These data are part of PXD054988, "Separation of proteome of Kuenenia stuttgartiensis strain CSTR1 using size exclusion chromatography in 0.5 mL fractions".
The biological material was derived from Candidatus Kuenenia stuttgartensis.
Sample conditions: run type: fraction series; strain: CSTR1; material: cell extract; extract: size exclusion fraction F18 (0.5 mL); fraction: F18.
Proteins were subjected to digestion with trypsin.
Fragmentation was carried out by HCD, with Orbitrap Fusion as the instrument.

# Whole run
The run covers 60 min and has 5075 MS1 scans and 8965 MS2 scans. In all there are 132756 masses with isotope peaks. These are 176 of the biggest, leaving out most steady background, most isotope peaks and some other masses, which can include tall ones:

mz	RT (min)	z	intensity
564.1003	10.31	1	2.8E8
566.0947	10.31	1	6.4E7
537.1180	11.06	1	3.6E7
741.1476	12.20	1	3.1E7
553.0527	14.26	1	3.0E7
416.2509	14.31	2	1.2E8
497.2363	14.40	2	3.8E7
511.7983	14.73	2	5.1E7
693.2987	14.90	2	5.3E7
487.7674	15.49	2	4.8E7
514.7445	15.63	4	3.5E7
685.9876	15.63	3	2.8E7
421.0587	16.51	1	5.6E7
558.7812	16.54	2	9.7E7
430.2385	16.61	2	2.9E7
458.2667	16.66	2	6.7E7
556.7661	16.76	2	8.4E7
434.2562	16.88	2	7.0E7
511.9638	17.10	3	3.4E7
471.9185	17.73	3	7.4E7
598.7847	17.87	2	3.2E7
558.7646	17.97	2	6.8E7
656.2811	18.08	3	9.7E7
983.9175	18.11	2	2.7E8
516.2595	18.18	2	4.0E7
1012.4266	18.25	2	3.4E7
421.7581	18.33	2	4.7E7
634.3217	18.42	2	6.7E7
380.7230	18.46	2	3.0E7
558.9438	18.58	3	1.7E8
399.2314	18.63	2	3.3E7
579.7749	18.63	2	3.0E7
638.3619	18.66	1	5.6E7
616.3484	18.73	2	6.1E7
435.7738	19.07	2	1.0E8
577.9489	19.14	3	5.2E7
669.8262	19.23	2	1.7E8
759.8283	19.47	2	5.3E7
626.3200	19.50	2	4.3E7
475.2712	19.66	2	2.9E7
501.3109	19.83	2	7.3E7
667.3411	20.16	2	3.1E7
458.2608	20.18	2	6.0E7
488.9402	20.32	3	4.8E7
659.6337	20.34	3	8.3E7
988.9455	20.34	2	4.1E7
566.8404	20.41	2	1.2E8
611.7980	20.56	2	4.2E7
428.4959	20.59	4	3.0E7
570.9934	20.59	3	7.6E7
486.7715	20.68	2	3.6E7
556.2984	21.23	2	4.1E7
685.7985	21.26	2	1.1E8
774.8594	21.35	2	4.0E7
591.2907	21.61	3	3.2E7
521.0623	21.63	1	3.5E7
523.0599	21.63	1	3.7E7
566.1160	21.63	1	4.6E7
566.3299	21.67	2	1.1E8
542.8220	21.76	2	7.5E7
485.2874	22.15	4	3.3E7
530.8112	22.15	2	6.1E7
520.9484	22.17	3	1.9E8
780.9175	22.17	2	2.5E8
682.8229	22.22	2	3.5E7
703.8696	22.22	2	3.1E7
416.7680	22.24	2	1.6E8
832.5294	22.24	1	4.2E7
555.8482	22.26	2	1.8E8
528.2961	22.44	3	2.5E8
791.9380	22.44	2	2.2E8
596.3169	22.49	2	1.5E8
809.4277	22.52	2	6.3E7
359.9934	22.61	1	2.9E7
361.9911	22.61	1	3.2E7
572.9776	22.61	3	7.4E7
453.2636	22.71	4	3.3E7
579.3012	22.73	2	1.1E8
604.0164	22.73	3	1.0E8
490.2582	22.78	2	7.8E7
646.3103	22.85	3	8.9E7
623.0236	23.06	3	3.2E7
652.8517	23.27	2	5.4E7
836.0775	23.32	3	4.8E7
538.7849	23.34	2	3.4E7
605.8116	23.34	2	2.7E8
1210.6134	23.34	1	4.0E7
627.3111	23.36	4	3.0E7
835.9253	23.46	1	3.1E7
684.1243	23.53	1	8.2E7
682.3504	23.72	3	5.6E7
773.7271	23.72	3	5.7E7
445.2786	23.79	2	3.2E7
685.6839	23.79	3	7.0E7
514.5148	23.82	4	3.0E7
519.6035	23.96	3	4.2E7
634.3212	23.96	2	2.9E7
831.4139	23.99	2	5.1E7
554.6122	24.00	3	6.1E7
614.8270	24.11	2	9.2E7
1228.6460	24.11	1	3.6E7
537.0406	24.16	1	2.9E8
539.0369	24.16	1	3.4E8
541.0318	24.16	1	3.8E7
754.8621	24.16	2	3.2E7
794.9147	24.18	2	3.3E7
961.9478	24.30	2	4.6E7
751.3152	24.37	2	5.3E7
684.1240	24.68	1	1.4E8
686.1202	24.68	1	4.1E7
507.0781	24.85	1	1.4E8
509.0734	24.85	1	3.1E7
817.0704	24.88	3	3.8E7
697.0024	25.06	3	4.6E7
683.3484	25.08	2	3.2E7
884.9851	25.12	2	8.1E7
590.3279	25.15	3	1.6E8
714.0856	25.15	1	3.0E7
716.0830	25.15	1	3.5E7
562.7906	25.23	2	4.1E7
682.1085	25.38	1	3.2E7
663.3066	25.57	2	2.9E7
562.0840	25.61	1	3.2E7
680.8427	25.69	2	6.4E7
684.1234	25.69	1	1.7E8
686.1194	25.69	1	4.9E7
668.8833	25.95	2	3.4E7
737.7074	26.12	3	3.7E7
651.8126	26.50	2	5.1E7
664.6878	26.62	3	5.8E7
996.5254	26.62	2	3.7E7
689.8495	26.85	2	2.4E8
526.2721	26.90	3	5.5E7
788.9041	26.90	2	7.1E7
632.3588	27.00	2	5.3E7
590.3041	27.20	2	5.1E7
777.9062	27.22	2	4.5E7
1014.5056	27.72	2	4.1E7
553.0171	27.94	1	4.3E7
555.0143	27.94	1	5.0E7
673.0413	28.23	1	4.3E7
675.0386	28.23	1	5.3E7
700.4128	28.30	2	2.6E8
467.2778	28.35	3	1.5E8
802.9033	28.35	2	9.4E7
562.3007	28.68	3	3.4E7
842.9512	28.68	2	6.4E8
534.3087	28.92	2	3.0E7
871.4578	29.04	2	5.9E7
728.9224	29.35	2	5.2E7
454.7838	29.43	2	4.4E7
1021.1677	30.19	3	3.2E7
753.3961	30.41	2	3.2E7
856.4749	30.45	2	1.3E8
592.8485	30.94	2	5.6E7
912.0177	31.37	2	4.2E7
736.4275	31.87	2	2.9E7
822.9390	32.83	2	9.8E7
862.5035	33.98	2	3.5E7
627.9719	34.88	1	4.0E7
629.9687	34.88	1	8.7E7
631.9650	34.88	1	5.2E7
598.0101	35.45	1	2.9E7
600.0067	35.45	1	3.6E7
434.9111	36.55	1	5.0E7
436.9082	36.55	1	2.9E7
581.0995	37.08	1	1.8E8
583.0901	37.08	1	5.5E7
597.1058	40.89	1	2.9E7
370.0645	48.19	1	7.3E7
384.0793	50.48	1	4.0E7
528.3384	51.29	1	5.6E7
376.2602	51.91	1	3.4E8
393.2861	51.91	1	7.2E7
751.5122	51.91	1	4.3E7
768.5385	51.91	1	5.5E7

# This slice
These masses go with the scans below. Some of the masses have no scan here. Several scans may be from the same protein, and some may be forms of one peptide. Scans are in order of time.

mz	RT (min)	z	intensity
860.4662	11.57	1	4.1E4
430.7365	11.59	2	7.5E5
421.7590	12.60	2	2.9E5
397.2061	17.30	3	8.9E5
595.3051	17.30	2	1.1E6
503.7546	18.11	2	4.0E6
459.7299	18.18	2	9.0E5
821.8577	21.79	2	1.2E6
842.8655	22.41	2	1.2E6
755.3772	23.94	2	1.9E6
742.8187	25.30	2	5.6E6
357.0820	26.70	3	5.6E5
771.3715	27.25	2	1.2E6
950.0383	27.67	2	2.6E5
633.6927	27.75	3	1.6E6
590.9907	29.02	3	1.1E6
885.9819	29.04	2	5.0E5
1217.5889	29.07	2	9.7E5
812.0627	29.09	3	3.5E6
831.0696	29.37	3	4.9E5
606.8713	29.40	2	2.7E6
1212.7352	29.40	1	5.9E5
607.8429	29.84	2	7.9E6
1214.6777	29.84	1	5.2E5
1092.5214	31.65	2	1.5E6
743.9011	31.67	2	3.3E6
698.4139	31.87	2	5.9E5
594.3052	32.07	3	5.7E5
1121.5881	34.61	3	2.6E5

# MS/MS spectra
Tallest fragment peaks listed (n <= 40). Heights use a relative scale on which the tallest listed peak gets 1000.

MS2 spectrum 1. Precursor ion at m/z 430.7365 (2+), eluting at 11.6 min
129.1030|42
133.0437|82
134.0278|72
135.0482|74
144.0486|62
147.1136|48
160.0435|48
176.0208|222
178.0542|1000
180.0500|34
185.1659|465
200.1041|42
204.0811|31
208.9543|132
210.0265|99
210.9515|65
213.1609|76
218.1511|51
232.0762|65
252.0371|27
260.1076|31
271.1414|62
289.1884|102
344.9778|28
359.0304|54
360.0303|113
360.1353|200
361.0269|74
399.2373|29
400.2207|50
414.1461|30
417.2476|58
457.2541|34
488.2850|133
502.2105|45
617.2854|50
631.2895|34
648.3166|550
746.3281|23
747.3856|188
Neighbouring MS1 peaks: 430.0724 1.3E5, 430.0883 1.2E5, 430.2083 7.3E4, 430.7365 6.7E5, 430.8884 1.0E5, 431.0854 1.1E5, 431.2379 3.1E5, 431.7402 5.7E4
Best hit: IVC[+57.0215]AQAAK (confident, 99%)
Source protein: Threonine synthase (KsCSTR_15440, Q1Q1K9, Kuenenia stuttgartiensis)
Peak labels:
* 129.1030 = y1-H2O
* 133.0437 = C(cam) immonium
* 147.1136 = y1
* 185.1659 = a2
* 213.1609 = b2
* 218.1511 = y2
* 271.1414 = int AQA
* 289.1884 = y3
* 360.1353 = int C[+57.0215]AQ
* 399.2373 = y4-H2O
* 400.2207 = y4-NH3
* 417.2476 = y4
* 488.2850 = y5
* 631.2895 = y6-NH3
* 648.3166 = y6
* 747.3856 = y7

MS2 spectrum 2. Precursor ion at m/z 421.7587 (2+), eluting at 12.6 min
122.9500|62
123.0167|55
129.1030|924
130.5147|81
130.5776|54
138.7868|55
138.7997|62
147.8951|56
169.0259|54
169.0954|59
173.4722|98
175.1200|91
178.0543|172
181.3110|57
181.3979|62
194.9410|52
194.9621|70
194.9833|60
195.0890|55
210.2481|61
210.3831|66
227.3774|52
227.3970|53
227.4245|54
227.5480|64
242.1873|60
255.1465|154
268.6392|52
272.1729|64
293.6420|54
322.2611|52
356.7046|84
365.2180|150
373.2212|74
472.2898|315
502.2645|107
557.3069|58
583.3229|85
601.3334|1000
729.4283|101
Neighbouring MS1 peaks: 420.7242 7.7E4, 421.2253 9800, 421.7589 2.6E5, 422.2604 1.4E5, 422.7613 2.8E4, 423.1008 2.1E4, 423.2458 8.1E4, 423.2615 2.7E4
Best hit: LKEVTPR (confident, 99%)
Source protein: Threonine synthase (KsCSTR_15440, Q1Q1K9, Kuenenia stuttgartiensis)
Peak labels:
* 175.1200 = y1
* 242.1873 = b2
* 255.1465 = y2-NH3
* 272.1729 = y2
* 356.7046 = y6-NH3^2
* 365.2180 = y6^2
* 373.2212 = y3
* 472.2898 = y4
* 583.3229 = y5-H2O
* 601.3334 = y5
* 729.4283 = y6

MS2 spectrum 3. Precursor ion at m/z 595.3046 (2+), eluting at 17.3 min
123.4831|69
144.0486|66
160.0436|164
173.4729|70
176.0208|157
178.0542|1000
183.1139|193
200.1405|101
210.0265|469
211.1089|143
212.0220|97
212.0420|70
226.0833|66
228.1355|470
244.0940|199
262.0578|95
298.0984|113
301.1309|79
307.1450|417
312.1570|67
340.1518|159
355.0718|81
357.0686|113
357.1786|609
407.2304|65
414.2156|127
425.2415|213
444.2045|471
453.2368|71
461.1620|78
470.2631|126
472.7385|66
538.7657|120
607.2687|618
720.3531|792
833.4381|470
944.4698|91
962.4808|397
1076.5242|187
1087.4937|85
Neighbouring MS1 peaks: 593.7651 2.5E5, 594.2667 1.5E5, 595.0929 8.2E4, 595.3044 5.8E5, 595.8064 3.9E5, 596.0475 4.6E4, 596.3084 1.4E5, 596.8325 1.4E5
Best hit: LNEIIYHC[+57.0215]K (confident, 99%)
Source protein: Threonine synthase (KsCSTR_15440, Q1Q1K9, Kuenenia stuttgartiensis)
Peak labels:
* 200.1405 = a2
* 211.1089 = b2-NH3
* 226.0833 = int NE-H2O
* 228.1355 = b2
* 244.0940 = int NE
* 298.0984 = int HC[+57.0215]
* 301.1309 = int YH
* 307.1450 = y2
* 340.1518 = b3-NH3
* 357.1786 = b3
* 414.2156 = int IYH
* 444.2045 = y3
* 453.2368 = b4-NH3
* 461.1620 = int YHC[+57.0215]
* 470.2631 = b4
* 472.7385 = y7-H2O^2
* 538.7657 = y8^2
* 607.2687 = y4
* 720.3531 = y5
* 833.4381 = y6
* 944.4698 = y7-H2O
* 962.4808 = y7
* 1076.5242 = y8

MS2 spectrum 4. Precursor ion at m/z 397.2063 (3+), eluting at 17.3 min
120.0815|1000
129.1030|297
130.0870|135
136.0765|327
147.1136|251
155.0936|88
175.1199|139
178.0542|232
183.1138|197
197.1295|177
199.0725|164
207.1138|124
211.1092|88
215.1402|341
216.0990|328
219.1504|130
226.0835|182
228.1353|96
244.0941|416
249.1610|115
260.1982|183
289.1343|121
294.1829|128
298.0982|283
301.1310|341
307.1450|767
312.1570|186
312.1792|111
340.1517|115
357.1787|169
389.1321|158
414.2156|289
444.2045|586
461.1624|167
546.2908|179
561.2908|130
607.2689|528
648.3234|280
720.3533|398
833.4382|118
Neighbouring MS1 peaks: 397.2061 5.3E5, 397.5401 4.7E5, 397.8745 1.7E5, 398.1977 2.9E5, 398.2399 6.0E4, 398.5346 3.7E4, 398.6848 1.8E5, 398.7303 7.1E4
The same neutral mass as scan 3, in a different charge state and at about the same time. Recurring here: scan 3's b2, b3, y2, y3, y4, y5 and y6.
Best hit: LNEIIYHC[+57.0215]K (confident, 99%)
Source protein: Threonine synthase (KsCSTR_15440, Q1Q1K9, Kuenenia stuttgartiensis)
Peak labels:
* 129.1030 = y1-H2O
* 130.0870 = y1-NH3
* 136.0765 = Y immonium
* 147.1136 = y1
* 211.1092 = b2-NH3
* 228.1353 = b2
* 289.1343 = y2-H2O
* 307.1450 = y2
* 340.1517 = b3-NH3
* 357.1787 = b3
* 414.2156 = int IYH
* 444.2045 = y3
* 461.1624 = int YHC[+57.0215]
* 607.2689 = y4
* 720.3533 = y5
* 833.4382 = y6

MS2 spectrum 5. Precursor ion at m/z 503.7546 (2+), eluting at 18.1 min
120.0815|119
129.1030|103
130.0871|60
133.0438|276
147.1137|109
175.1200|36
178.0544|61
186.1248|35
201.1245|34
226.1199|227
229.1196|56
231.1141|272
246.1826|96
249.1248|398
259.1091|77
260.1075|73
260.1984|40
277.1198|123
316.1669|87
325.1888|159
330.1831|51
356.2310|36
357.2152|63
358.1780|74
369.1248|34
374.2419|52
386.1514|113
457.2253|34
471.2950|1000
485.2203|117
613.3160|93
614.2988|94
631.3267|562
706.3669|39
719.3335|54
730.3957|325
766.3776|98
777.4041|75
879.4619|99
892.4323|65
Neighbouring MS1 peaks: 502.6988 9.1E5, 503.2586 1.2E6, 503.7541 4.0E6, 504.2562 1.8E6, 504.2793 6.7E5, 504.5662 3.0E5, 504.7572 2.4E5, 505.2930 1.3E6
Best hit: EFVC[+57.0215]PQVK (confident, 99%)
Source protein: Threonine synthase (KsCSTR_15440, Q1Q1K9, Kuenenia stuttgartiensis)
Peak labels:
* 120.0815 = F immonium
* 129.1030 = y1-H2O
* 130.0871 = y1-NH3
* 133.0438 = C(cam) immonium
* 147.1137 = y1
* 226.1199 = int PQ
* 246.1826 = y2
* 249.1248 = a2
* 259.1091 = b2-H2O
* 260.1075 = int VC[+57.0215]
* 277.1198 = b2
* 316.1669 = y5^2
* 325.1888 = int PQV
* 356.2310 = y3-H2O
* 357.2152 = y3-NH3
* 358.1780 = b3-H2O
* 374.2419 = y3
* 386.1514 = int C[+57.0215]PQ
* 471.2950 = y4
* 485.2203 = int VC[+57.0215]PQ
* 614.2988 = y5-NH3
* 631.3267 = y5
* 730.3957 = y6

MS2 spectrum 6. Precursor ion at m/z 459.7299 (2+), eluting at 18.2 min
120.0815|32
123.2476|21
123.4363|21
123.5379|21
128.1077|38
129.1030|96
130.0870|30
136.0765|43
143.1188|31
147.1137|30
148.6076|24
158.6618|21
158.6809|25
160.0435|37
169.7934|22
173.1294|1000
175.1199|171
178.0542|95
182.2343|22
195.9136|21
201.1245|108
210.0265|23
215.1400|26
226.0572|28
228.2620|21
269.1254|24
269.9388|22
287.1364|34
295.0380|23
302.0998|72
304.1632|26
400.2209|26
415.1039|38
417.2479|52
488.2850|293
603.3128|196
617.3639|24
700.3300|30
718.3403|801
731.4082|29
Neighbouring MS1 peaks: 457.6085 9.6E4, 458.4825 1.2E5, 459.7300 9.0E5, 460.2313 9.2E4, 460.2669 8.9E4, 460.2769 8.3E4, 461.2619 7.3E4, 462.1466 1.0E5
Best hit: SIDDALER (confident, 99%)
Source protein: Similar to DnaK suppressor protein (dksA, Q1Q506, Kuenenia stuttgartiensis)
Peak labels:
* 173.1294 = a2
* 175.1199 = y1
* 201.1245 = b2
* 287.1364 = y2-NH3
* 302.0998 = int DDA
* 304.1632 = y2
* 400.2209 = y3-NH3
* 417.2479 = y3
* 488.2850 = y4
* 603.3128 = y5
* 700.3300 = y6-H2O
* 718.3403 = y6

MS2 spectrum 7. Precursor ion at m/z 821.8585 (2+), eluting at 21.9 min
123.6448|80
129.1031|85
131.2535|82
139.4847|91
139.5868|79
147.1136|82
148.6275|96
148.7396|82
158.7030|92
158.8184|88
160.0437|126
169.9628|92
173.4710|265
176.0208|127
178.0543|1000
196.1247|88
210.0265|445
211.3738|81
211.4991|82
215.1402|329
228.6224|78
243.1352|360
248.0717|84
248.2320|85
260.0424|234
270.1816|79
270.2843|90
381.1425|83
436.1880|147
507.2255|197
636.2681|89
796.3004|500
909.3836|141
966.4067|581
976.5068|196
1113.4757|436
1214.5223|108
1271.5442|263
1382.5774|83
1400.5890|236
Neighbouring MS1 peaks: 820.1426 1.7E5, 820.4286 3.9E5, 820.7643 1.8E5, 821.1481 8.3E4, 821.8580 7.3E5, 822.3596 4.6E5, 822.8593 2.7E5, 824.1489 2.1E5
Best hit: IEEGTFGIC[+57.0215]EAC[+57.0215]EK (confident, 99%)
Source protein: Similar to DnaK suppressor protein (dksA, Q1Q506, Kuenenia stuttgartiensis)
Peak labels:
* 129.1031 = y1-H2O
* 147.1136 = y1
* 215.1402 = a2
* 243.1352 = b2
* 436.1880 = y3
* 507.2255 = y4
* 636.2681 = y5
* 796.3004 = y6
* 909.3836 = y7
* 966.4067 = y8
* 1113.4757 = y9
* 1214.5223 = y10
* 1271.5442 = y11
* 1382.5774 = y12-H2O
* 1400.5890 = y12

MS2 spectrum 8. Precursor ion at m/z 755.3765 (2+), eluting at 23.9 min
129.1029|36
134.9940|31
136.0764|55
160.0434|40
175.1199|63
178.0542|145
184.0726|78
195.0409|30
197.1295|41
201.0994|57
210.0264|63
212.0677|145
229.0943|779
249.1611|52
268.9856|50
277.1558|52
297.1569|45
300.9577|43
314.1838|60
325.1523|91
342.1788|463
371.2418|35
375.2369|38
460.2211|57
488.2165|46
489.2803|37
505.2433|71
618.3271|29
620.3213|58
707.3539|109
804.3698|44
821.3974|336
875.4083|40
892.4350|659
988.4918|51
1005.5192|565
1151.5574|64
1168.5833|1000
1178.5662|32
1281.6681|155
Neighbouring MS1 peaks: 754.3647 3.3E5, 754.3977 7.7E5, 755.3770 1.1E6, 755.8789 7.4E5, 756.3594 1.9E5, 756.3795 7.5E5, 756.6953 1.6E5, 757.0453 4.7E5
Best hit: NNIYLANSMNSLR (confident, 99%)
Source protein: Threonine synthase (KsCSTR_15440, Q1Q1K9, Kuenenia stuttgartiensis)
Peak labels:
* 136.0764 = Y immonium
* 175.1199 = y1
* 201.0994 = a2
* 212.0677 = b2-NH3
* 229.0943 = b2
* 249.1611 = int IY-CO
* 277.1558 = int IY
* 314.1838 = a3
* 325.1523 = b3-NH3
* 342.1788 = b3
* 375.2369 = y3
* 488.2165 = b4-NH3
* 489.2803 = y4
* 505.2433 = b4
* 618.3271 = b5
* 620.3213 = y5
* 707.3539 = y6
* 804.3698 = y7-NH3
* 821.3974 = y7
* 875.4083 = y8-NH3
* 892.4350 = y8
* 988.4918 = y9-NH3
* 1005.5192 = y9
* 1151.5574 = y10-NH3
* 1168.5833 = y10
* 1281.6681 = y11

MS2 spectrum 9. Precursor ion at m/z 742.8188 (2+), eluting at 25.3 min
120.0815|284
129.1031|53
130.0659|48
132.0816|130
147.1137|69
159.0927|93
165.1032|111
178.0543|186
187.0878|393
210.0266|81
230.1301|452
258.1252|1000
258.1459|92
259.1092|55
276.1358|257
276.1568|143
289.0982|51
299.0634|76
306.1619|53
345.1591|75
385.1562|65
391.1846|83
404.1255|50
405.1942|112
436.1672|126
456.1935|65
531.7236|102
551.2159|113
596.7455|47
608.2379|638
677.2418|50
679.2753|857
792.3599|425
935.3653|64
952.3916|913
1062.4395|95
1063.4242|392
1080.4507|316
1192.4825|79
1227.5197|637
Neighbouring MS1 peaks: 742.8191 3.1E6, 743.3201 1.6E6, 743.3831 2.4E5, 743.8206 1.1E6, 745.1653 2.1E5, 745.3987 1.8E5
Best hit: AWFQC[+57.0215]IAGC[+57.0215]DEK (confident, 99%)
Source protein: Threonine synthase (KsCSTR_15440, Q1Q1K9, Kuenenia stuttgartiensis)
Peak labels:
* 120.0815 = F immonium
* 129.1031 = y1-H2O
* 147.1137 = y1
* 159.0927 = W immonium
* 230.1301 = a2
* 258.1252 = b2
* 258.1459 = y2-H2O
* 276.1358 = int FQ
* 276.1568 = y2
* 289.0982 = int QC[+57.0215]
* 345.1591 = int C[+57.0215]IA
* 391.1846 = y3
* 404.1255 = int AGC[+57.0215]D
* 405.1942 = b3
* 436.1672 = int FQC[+57.0215]
* 531.7236 = y9-H2O^2
* 551.2159 = y4
* 608.2379 = y5
* 679.2753 = y6
* 792.3599 = y7
* 935.3653 = y8-NH3
* 952.3916 = y8
* 1062.4395 = y9-H2O
* 1063.4242 = y9-NH3
* 1080.4507 = y9
* 1227.5197 = y10

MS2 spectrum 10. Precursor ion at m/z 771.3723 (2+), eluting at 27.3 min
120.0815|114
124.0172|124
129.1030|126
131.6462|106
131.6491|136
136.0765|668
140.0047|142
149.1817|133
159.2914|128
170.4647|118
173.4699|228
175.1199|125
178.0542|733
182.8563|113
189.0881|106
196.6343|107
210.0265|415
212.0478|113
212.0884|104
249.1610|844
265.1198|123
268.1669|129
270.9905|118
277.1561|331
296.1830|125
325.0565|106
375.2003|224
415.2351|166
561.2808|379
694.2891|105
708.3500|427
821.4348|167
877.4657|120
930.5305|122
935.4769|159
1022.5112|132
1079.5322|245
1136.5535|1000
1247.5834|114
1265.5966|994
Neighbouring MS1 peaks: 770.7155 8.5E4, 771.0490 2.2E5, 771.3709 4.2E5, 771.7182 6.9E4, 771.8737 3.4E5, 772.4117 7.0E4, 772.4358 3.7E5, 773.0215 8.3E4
Best hit: LYEGGSNLFWAER (confident, 99%)
Source protein: Threonine synthase (KsCSTR_15440, Q1Q1K9, Kuenenia stuttgartiensis)
Peak labels:
* 120.0815 = F immonium
* 136.0765 = Y immonium
* 175.1199 = y1
* 249.1610 = a2
* 277.1561 = b2
* 375.2003 = y3
* 561.2808 = y4
* 708.3500 = y5
* 821.4348 = y6
* 935.4769 = y7
* 1022.5112 = y8
* 1079.5322 = y9
* 1136.5535 = y10
* 1247.5834 = y11-H2O
* 1265.5966 = y11

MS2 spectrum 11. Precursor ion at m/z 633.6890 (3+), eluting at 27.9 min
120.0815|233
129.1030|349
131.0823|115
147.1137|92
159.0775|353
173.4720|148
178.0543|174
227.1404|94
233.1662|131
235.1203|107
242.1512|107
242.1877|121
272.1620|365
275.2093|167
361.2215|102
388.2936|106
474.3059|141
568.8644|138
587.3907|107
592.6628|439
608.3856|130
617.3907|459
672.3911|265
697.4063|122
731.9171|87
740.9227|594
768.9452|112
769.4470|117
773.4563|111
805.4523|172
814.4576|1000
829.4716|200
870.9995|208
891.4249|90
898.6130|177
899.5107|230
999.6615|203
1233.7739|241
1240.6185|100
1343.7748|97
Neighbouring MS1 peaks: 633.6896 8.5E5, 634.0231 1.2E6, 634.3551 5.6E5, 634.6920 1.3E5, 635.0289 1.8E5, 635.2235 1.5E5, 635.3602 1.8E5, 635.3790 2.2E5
Best hit: TGLFSC[+57.0215]PHTGVALAVLKK (confident, 99%)
Source protein: Threonine synthase (KsCSTR_15440, Q1Q1K9, Kuenenia stuttgartiensis)
Peak labels:
* 120.0815 = F immonium
* 129.1030 = y1-H2O
* 131.0823 = a2
* 147.1137 = y1
* 159.0775 = b2
* 235.1203 = int PH
* 242.1877 = int LK
* 272.1620 = b3
* 275.2093 = y2
* 388.2936 = y3
* 568.8644 = y11^2
* 608.3856 = y12-H2O^2
* 617.3907 = y12^2
* 697.4063 = y13^2
* 731.9171 = y14-H2O^2
* 740.9227 = y14^2
* 805.4523 = y15-H2O^2
* 814.4576 = y15^2
* 870.9995 = y16^2
* 898.6130 = y9
* 899.5107 = y17^2
* 999.6615 = y10
* 1233.7739 = y12

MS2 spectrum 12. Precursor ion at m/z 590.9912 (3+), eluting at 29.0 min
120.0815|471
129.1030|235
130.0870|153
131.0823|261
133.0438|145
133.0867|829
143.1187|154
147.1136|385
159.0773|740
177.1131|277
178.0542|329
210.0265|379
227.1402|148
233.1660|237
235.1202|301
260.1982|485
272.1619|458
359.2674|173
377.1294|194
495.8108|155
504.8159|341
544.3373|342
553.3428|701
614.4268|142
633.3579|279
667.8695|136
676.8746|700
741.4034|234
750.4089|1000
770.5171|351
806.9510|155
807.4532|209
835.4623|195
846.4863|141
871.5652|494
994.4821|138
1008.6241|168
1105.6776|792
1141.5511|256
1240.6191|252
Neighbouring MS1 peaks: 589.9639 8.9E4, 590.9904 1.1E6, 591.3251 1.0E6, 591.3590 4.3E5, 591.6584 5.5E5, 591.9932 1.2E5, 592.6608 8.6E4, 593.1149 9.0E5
Relative to scan 11, this peptide measures about 128.09 Da lighter. Recurring here: that scan's b2, b3 and y1. Moved by the same mass, divided by the ion's charge: scan 11's y3 to 260.1982 (y2 here), y9 to 770.5171 (y8 here), y10 to 871.5652 (y9 here), y11^2 to 504.8159 (y10^2 here), y12 to 1105.6776 (y11 here).
Best hit: TGLFSC[+57.0215]PHTGVALAVLK (confident, 99%)
Source protein: Threonine synthase (KsCSTR_15440, Q1Q1K9, Kuenenia stuttgartiensis)
Peak labels:
* 120.0815 = F immonium
* 129.1030 = y1-H2O
* 130.0870 = y1-NH3
* 131.0823 = a2
* 133.0438 = C(cam) immonium
* 147.1136 = y1
* 159.0773 = b2
* 235.1202 = int PH
* 260.1982 = y2
* 272.1619 = b3
* 359.2674 = y3
* 495.8108 = y10-H2O^2
* 504.8159 = y10^2
* 544.3373 = y11-H2O^2
* 553.3428 = y11^2
* 614.4268 = y6
* 633.3579 = y12^2
* 667.8695 = y13-H2O^2
* 676.8746 = y13^2
* 741.4034 = y14-H2O^2
* 750.4089 = y14^2
* 770.5171 = y8
* 806.9510 = y15^2
* 807.4532 = y15^2 isotope
* 835.4623 = y16^2
* 871.5652 = y9
* 1008.6241 = y10
* 1105.6776 = y11

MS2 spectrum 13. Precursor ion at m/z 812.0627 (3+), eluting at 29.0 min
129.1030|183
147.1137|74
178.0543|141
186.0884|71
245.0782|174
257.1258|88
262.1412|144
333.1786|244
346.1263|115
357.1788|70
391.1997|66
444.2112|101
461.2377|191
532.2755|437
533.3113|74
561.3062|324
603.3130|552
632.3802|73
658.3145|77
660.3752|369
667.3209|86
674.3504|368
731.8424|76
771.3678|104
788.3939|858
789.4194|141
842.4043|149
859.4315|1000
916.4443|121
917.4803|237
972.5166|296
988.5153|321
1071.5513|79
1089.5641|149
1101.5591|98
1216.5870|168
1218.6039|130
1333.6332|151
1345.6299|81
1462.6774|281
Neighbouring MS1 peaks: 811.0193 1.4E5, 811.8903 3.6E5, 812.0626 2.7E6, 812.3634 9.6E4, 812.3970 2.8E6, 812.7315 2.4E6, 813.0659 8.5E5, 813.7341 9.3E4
Best hit: KFDGIVEQATEDELANAAAQADK (confident, 99%)
Source protein: Threonine synthase (KsCSTR_15440, Q1Q1K9, Kuenenia stuttgartiensis)
Peak labels:
* 129.1030 = y1-H2O
* 147.1137 = y1
* 186.0884 = int AN
* 245.0782 = int ED
* 257.1258 = int ANA
* 262.1412 = y2
* 333.1786 = y3
* 346.1263 = int TED
* 357.1788 = int VEQ
* 391.1997 = b3
* 444.2112 = y4-NH3
* 461.2377 = y4
* 532.2755 = y5
* 533.3113 = a5
* 561.3062 = b5
* 603.3130 = y6
* 632.3802 = a6
* 658.3145 = b12-H2O^2
* 660.3752 = b6
* 667.3209 = b12^2
* 674.3504 = y7
* 731.8424 = b13^2
* 771.3678 = y8-NH3
* 788.3939 = y8
* 789.4194 = b7
* 842.4043 = y9-NH3
* 859.4315 = y9
* 916.4443 = b17^2
* 917.4803 = b8
* 972.5166 = y10
* 988.5153 = b9
* 1071.5513 = b10-H2O
* 1089.5641 = b10
* 1101.5591 = y11
* 1216.5870 = y12
* 1218.6039 = b11
* 1333.6332 = b12
* 1345.6299 = y13
* 1462.6774 = b13

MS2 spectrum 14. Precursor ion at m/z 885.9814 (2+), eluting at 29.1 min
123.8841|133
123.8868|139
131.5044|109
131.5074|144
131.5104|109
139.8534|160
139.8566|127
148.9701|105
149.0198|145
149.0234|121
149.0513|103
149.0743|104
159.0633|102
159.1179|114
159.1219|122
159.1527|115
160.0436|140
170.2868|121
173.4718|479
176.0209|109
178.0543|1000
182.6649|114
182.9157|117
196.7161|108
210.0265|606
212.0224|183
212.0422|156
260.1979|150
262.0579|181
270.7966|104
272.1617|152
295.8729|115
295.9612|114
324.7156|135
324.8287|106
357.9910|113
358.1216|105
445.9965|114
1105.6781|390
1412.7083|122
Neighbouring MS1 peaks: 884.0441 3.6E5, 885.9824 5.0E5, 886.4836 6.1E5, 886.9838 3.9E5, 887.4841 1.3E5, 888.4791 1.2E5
Same neutral mass as scan 12, at another charge and at about the same time. Shared peaks include scan 12's b3, y2 and y11.
Best hit: TGLFSC[+57.0215]PHTGVALAVLK (probable, 90%)
Source protein: Threonine synthase (KsCSTR_15440, Q1Q1K9, Kuenenia stuttgartiensis)
Peak labels:
* 260.1979 = y2
* 272.1617 = b3
* 1105.6781 = y11
* 1412.7083 = b14

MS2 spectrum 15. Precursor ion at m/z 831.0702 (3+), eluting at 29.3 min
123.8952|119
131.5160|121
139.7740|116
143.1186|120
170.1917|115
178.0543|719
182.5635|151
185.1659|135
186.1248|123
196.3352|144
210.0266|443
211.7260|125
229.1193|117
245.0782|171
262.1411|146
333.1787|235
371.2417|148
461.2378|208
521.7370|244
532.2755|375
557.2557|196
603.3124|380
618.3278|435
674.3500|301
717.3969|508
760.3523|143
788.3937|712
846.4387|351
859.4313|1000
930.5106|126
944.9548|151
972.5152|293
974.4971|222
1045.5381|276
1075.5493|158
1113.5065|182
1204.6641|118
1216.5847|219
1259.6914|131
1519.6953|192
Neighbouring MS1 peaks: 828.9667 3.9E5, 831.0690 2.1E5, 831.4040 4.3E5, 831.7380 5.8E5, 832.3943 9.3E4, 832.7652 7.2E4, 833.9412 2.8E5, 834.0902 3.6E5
Relative to scan 13, this peptide measures about 57.02 Da heavier. The peaks in common include that scan's y4, y5, y6, y7, y8, y9, y10 and y12. Shifted by that mass: that scan's b5 to 618.3278, b6 to 717.3969, b7 to 846.4387, b8 to 974.4971, b9 to 1045.5381.
Best hit: [+57.0215]-KFDGIVEQATEDELANAAAQADK (likely, 75%) / K[+57.0215]FDGIVEQATEDELANAAAQADK (unlikely, 10%)
Source protein: Threonine synthase (KsCSTR_15440, Q1Q1K9, Kuenenia stuttgartiensis)
Peak labels for the first candidate:
* 186.1248 = b1
* 229.1193 = int VE
* 245.0782 = int ED
* 262.1411 = y2
* 333.1787 = y3
* 461.2378 = y4
* 532.2755 = y5
* 603.3124 = y6
* 618.3278 = b5
* 674.3500 = y7
* 717.3969 = b6
* 760.3523 = b13^2
* 788.3937 = y8
* 846.4387 = b7
* 859.4313 = y9
* 944.9548 = b17^2
* 972.5152 = y10
* 974.4971 = b8
* 1045.5381 = b9
* 1216.5847 = y12
* 1519.6953 = b13

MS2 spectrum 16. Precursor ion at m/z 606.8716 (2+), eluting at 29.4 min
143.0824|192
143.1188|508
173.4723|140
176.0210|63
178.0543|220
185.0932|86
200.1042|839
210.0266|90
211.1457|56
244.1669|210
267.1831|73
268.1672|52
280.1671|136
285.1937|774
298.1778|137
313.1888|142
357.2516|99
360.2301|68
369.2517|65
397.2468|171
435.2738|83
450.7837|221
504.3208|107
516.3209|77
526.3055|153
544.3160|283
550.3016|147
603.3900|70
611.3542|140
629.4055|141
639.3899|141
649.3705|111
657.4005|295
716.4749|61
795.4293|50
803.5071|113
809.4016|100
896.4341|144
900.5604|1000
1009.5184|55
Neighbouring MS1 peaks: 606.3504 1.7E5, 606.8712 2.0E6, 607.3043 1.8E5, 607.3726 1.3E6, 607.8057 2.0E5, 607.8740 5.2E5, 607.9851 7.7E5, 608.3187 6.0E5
Best hit: AAGIPSIVFLPK (confident, 99%)
Source protein: Threonine synthase (KsCSTR_15440, Q1Q1K9, Kuenenia stuttgartiensis)
Peak labels:
* 143.0824 = b2
* 185.0932 = int PS
* 200.1042 = b3
* 211.1457 = int IP
* 244.1669 = y2
* 268.1672 = int GIP
* 280.1671 = int IPS-H2O
* 285.1937 = a4
* 298.1778 = int IPS
* 313.1888 = b4
* 357.2516 = y3
* 360.2301 = int IVF
* 397.2468 = int PSIV
* 450.7837 = y8^2
* 504.3208 = y4
* 544.3160 = int PSIVF
* 603.3900 = y5
* 657.4005 = int PSIVFL
* 716.4749 = y6
* 803.5071 = y7
* 900.5604 = y8

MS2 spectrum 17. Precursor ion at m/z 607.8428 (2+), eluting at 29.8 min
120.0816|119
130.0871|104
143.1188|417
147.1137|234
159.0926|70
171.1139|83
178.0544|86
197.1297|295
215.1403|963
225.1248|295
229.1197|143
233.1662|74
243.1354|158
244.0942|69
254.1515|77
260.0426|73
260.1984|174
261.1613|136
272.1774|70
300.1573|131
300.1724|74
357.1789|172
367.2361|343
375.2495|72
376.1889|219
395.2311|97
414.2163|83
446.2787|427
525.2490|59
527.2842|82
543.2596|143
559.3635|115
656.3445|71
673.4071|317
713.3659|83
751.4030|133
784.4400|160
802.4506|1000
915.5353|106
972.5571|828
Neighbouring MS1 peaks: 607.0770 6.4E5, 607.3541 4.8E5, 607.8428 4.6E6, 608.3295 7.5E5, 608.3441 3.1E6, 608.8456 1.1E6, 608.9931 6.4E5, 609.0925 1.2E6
Best hit: ELGIENIWIK (confident, 99%)
Source protein: Threonine synthase (KsCSTR_15440, Q1Q1K9, Kuenenia stuttgartiensis)
Peak labels:
* 130.0871 = y1-NH3
* 143.1188 = int LG-CO
* 147.1137 = y1
* 159.0926 = W immonium
* 171.1139 = int LG
* 215.1403 = a2
* 225.1248 = b2-H2O
* 243.1354 = b2
* 244.0942 = int EN
* 260.1984 = y2
* 272.1774 = int IW-CO
* 300.1573 = b3
* 300.1724 = int IW
* 357.1789 = int IEN
* 395.2311 = b4-H2O
* 414.2163 = int NIW
* 446.2787 = y3
* 543.2596 = int ENIW
* 559.3635 = y4
* 673.4071 = y5
* 751.4030 = b7-H2O
* 784.4400 = y6-H2O
* 802.4506 = y6
* 915.5353 = y7
* 972.5571 = y8

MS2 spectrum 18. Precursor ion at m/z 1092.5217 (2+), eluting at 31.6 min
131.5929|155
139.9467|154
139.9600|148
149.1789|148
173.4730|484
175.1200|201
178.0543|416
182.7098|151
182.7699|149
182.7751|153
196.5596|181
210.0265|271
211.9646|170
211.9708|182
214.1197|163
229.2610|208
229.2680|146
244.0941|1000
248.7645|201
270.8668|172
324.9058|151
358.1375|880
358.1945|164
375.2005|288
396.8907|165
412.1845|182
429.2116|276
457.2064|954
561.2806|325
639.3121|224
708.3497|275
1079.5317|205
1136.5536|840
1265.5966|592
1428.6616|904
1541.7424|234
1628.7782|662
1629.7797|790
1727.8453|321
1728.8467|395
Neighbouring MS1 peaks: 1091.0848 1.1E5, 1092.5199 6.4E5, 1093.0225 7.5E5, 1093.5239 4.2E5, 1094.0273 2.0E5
Relative to scan 10, this peptide measures about 642.30 Da heavier. The peaks in common include that scan's y1, y3, y4, y5, y9, y10 and y11.
Best hit: NENVVSLYEGGSNLFWAER (confident, 99%)
Source protein: Threonine synthase (KsCSTR_15440, Q1Q1K9, Kuenenia stuttgartiensis)
Peak labels:
* 175.1200 = y1
* 214.1197 = int NV
* 244.0941 = b2
* 358.1375 = b3
* 375.2005 = y3
* 429.2116 = a4
* 457.2064 = b4
* 561.2806 = y4
* 708.3497 = y5
* 1079.5317 = y9
* 1136.5536 = y10
* 1265.5966 = y11
* 1428.6616 = y12
* 1541.7424 = y13
* 1628.7782 = y14
* 1629.7797 = y14 isotope
* 1727.8453 = y15
* 1728.8467 = y15 isotope

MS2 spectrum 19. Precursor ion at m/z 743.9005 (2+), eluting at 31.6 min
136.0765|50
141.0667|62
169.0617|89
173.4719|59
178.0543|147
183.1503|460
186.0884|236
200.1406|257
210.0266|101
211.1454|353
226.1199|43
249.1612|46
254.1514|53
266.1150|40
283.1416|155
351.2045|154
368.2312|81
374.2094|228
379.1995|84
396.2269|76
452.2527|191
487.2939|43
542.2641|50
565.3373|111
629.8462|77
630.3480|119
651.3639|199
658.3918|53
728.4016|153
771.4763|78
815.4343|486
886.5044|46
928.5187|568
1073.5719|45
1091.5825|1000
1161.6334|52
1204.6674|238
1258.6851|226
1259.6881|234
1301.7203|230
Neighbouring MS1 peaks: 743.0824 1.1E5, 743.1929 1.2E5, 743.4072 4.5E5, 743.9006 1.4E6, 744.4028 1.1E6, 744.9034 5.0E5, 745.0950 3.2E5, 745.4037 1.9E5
Best hit: ANPLYLSYLTGFK (confident, 99%)
Source protein: Threonine synthase (KsCSTR_15440, Q1Q1K9, Kuenenia stuttgartiensis)
Peak labels:
* 136.0765 = Y immonium
* 169.0617 = b2-NH3
* 183.1503 = int PL-CO
* 186.0884 = b2
* 211.1454 = int PL
* 266.1150 = b3-NH3
* 283.1416 = b3
* 351.2045 = y3
* 368.2312 = a4
* 374.2094 = int PLY
* 379.1995 = b4-NH3
* 396.2269 = b4
* 452.2527 = y4
* 487.2939 = int PLYL
* 542.2641 = b5-NH3
* 565.3373 = y5
* 651.3639 = y11^2
* 728.4016 = y6
* 815.4343 = y7
* 928.5187 = y8
* 1073.5719 = y9-H2O
* 1091.5825 = y9
* 1204.6674 = y10
* 1301.7203 = y11

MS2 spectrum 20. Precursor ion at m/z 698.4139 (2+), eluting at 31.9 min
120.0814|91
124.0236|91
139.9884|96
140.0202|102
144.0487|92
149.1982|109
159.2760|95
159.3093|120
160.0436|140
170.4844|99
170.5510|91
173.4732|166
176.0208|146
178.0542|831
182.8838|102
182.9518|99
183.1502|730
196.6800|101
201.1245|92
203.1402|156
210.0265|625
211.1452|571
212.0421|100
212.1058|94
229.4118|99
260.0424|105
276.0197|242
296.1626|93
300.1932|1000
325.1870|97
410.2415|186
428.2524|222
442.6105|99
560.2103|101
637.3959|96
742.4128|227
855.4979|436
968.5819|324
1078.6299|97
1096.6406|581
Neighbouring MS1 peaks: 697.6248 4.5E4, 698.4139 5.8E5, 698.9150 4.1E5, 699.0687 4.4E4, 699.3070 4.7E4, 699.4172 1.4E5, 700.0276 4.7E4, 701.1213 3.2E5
Best hit: DKVSLAQLIQPIA (probable, 90%)
Source protein: Threonine synthase (KsCSTR_15440, Q1Q1K9, Kuenenia stuttgartiensis)
Peak labels:
* 203.1402 = y2
* 300.1932 = y3
* 325.1870 = b3-H2O
* 410.2415 = y4-H2O
* 428.2524 = y4
* 637.3959 = y6-NH3
* 742.4128 = b7
* 855.4979 = b8
* 968.5819 = b9
* 1078.6299 = b10-H2O
* 1096.6406 = b10

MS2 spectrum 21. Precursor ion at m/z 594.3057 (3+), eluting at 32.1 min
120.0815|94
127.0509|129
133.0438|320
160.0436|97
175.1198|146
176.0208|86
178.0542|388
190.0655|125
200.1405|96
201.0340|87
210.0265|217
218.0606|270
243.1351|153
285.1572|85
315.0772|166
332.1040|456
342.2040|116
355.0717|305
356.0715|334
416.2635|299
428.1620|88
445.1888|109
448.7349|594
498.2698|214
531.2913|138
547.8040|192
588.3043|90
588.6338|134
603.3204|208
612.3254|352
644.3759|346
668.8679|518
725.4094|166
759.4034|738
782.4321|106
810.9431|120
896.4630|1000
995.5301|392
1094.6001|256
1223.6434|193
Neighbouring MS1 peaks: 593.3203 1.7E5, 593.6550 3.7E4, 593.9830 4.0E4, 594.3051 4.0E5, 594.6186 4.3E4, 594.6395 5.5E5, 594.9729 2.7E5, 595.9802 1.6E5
Best hit: C[+57.0215]GNLLEVVHDLDQLR (confident, 99%)
Source protein: Threonine synthase (KsCSTR_15440, Q1Q1K9, Kuenenia stuttgartiensis)
Peak labels:
* 133.0438 = a1
* 175.1198 = y1
* 190.0655 = a2
* 218.0606 = b2
* 243.1351 = int LE
* 285.1572 = int GNL
* 315.0772 = b3-NH3
* 332.1040 = b3
* 342.2040 = int LEV
* 416.2635 = y3
* 428.1620 = b4-NH3
* 445.1888 = b4
* 448.7349 = y7^2
* 498.2698 = y8^2
* 531.2913 = y4
* 547.8040 = y9^2
* 588.3043 = p-H2O^3
* 588.6338 = p-NH3^3
* 603.3204 = y10-H2O^2
* 612.3254 = y10^2
* 644.3759 = y5
* 668.8679 = y11^2
* 725.4094 = y12^2
* 759.4034 = y6
* 782.4321 = y13^2
* 810.9431 = y14^2
* 896.4630 = y7
* 995.5301 = y8
* 1094.6001 = y9
* 1223.6434 = y10

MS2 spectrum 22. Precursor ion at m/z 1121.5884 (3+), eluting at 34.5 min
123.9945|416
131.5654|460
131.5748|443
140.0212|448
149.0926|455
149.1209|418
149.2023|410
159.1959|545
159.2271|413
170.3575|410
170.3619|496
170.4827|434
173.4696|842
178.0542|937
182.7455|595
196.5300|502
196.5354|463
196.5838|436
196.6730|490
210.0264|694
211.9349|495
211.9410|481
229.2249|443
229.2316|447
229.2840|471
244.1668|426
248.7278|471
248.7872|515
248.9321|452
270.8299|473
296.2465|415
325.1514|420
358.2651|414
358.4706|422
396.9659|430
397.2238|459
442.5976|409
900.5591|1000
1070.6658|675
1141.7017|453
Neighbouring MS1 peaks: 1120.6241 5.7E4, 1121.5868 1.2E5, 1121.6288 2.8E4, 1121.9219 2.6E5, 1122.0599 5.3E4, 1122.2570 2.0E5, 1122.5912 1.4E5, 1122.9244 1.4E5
Best hit: KIPAVAC[+57.0215]ASTGDTSAALAAYC[+57.0215]AAAGIPSIVFLPK (possible, 60%)
Source protein: Threonine synthase (KsCSTR_15440, Q1Q1K9, Kuenenia stuttgartiensis), if the peptide is right
Peak labels:
* 244.1668 = y2
* 397.2238 = b8-H2O^2
* 900.5591 = y8
* 1070.6658 = y10
* 1141.7017 = y11

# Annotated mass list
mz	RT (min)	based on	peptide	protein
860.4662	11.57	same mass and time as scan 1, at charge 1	IVC[+57.0215]AQAAK	Threonine synthase (Q1Q1K9)
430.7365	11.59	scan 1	IVC[+57.0215]AQAAK	Threonine synthase (Q1Q1K9)
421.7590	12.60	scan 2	LKEVTPR	Threonine synthase (Q1Q1K9)
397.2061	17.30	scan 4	LNEIIYHC[+57.0215]K	Threonine synthase (Q1Q1K9)
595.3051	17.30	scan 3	LNEIIYHC[+57.0215]K	Threonine synthase (Q1Q1K9)
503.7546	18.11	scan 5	EFVC[+57.0215]PQVK	Threonine synthase (Q1Q1K9)
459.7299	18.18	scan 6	SIDDALER	dksA
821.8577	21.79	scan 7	IEEGTFGIC[+57.0215]EAC[+57.0215]EK	dksA
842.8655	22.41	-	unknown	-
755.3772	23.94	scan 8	NNIYLANSMNSLR	Threonine synthase (Q1Q1K9)
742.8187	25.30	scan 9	AWFQC[+57.0215]IAGC[+57.0215]DEK	Threonine synthase (Q1Q1K9)
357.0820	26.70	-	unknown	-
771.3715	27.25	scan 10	LYEGGSNLFWAER	Threonine synthase (Q1Q1K9)
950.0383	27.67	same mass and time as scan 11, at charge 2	TGLFSC[+57.0215]PHTGVALAVLKK	Threonine synthase (Q1Q1K9)
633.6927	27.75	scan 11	TGLFSC[+57.0215]PHTGVALAVLKK	Threonine synthase (Q1Q1K9)
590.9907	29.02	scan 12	TGLFSC[+57.0215]PHTGVALAVLK	Threonine synthase (Q1Q1K9)
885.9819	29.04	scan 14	TGLFSC[+57.0215]PHTGVALAVLK	Threonine synthase (Q1Q1K9)
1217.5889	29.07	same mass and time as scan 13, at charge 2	KFDGIVEQATEDELANAAAQADK	Threonine synthase (Q1Q1K9)
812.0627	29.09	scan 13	KFDGIVEQATEDELANAAAQADK	Threonine synthase (Q1Q1K9)
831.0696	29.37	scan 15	[+57.0215]-KFDGIVEQATEDELANAAAQADK (site uncertain)	Threonine synthase (Q1Q1K9)
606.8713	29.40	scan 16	AAGIPSIVFLPK	Threonine synthase (Q1Q1K9)
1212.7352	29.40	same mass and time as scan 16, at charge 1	AAGIPSIVFLPK	Threonine synthase (Q1Q1K9)
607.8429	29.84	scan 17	ELGIENIWIK	Threonine synthase (Q1Q1K9)
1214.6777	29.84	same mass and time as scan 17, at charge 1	ELGIENIWIK	Threonine synthase (Q1Q1K9)
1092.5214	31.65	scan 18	NENVVSLYEGGSNLFWAER	Threonine synthase (Q1Q1K9)
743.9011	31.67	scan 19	ANPLYLSYLTGFK	Threonine synthase (Q1Q1K9)
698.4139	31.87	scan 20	DKVSLAQLIQPIA	Threonine synthase (Q1Q1K9)
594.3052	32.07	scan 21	C[+57.0215]GNLLEVVHDLDQLR	Threonine synthase (Q1Q1K9)
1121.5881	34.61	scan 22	KIPAVAC[+57.0215]ASTGDTSAALAAYC[+57.0215]AAAGIPSIVFLPK (uncertain)	Threonine synthase (Q1Q1K9), if the peptide is right

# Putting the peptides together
- Scans 1, 2, 3, 4, 5, 8, 9, 10, 11, 12, 13, 14, 15, 16, 17, 18, 19, 20 and 21: 16 peptides of Threonine synthase (KsCSTR_15440, Q1Q1K9, Kuenenia stuttgartiensis). These scans cover residues 5-16, 19-27, 29-43, 74-100, 104-113, 166-190, 216-228, 283-303, 335-375 and 411-417 of its 445 residues. Scan 22 may belong here too.
- Scans 6 and 7: 2 peptides of Similar to DnaK suppressor protein (dksA, Q1Q506, Kuenenia stuttgartiensis). These scans cover residues 91-112 of its 140 residues.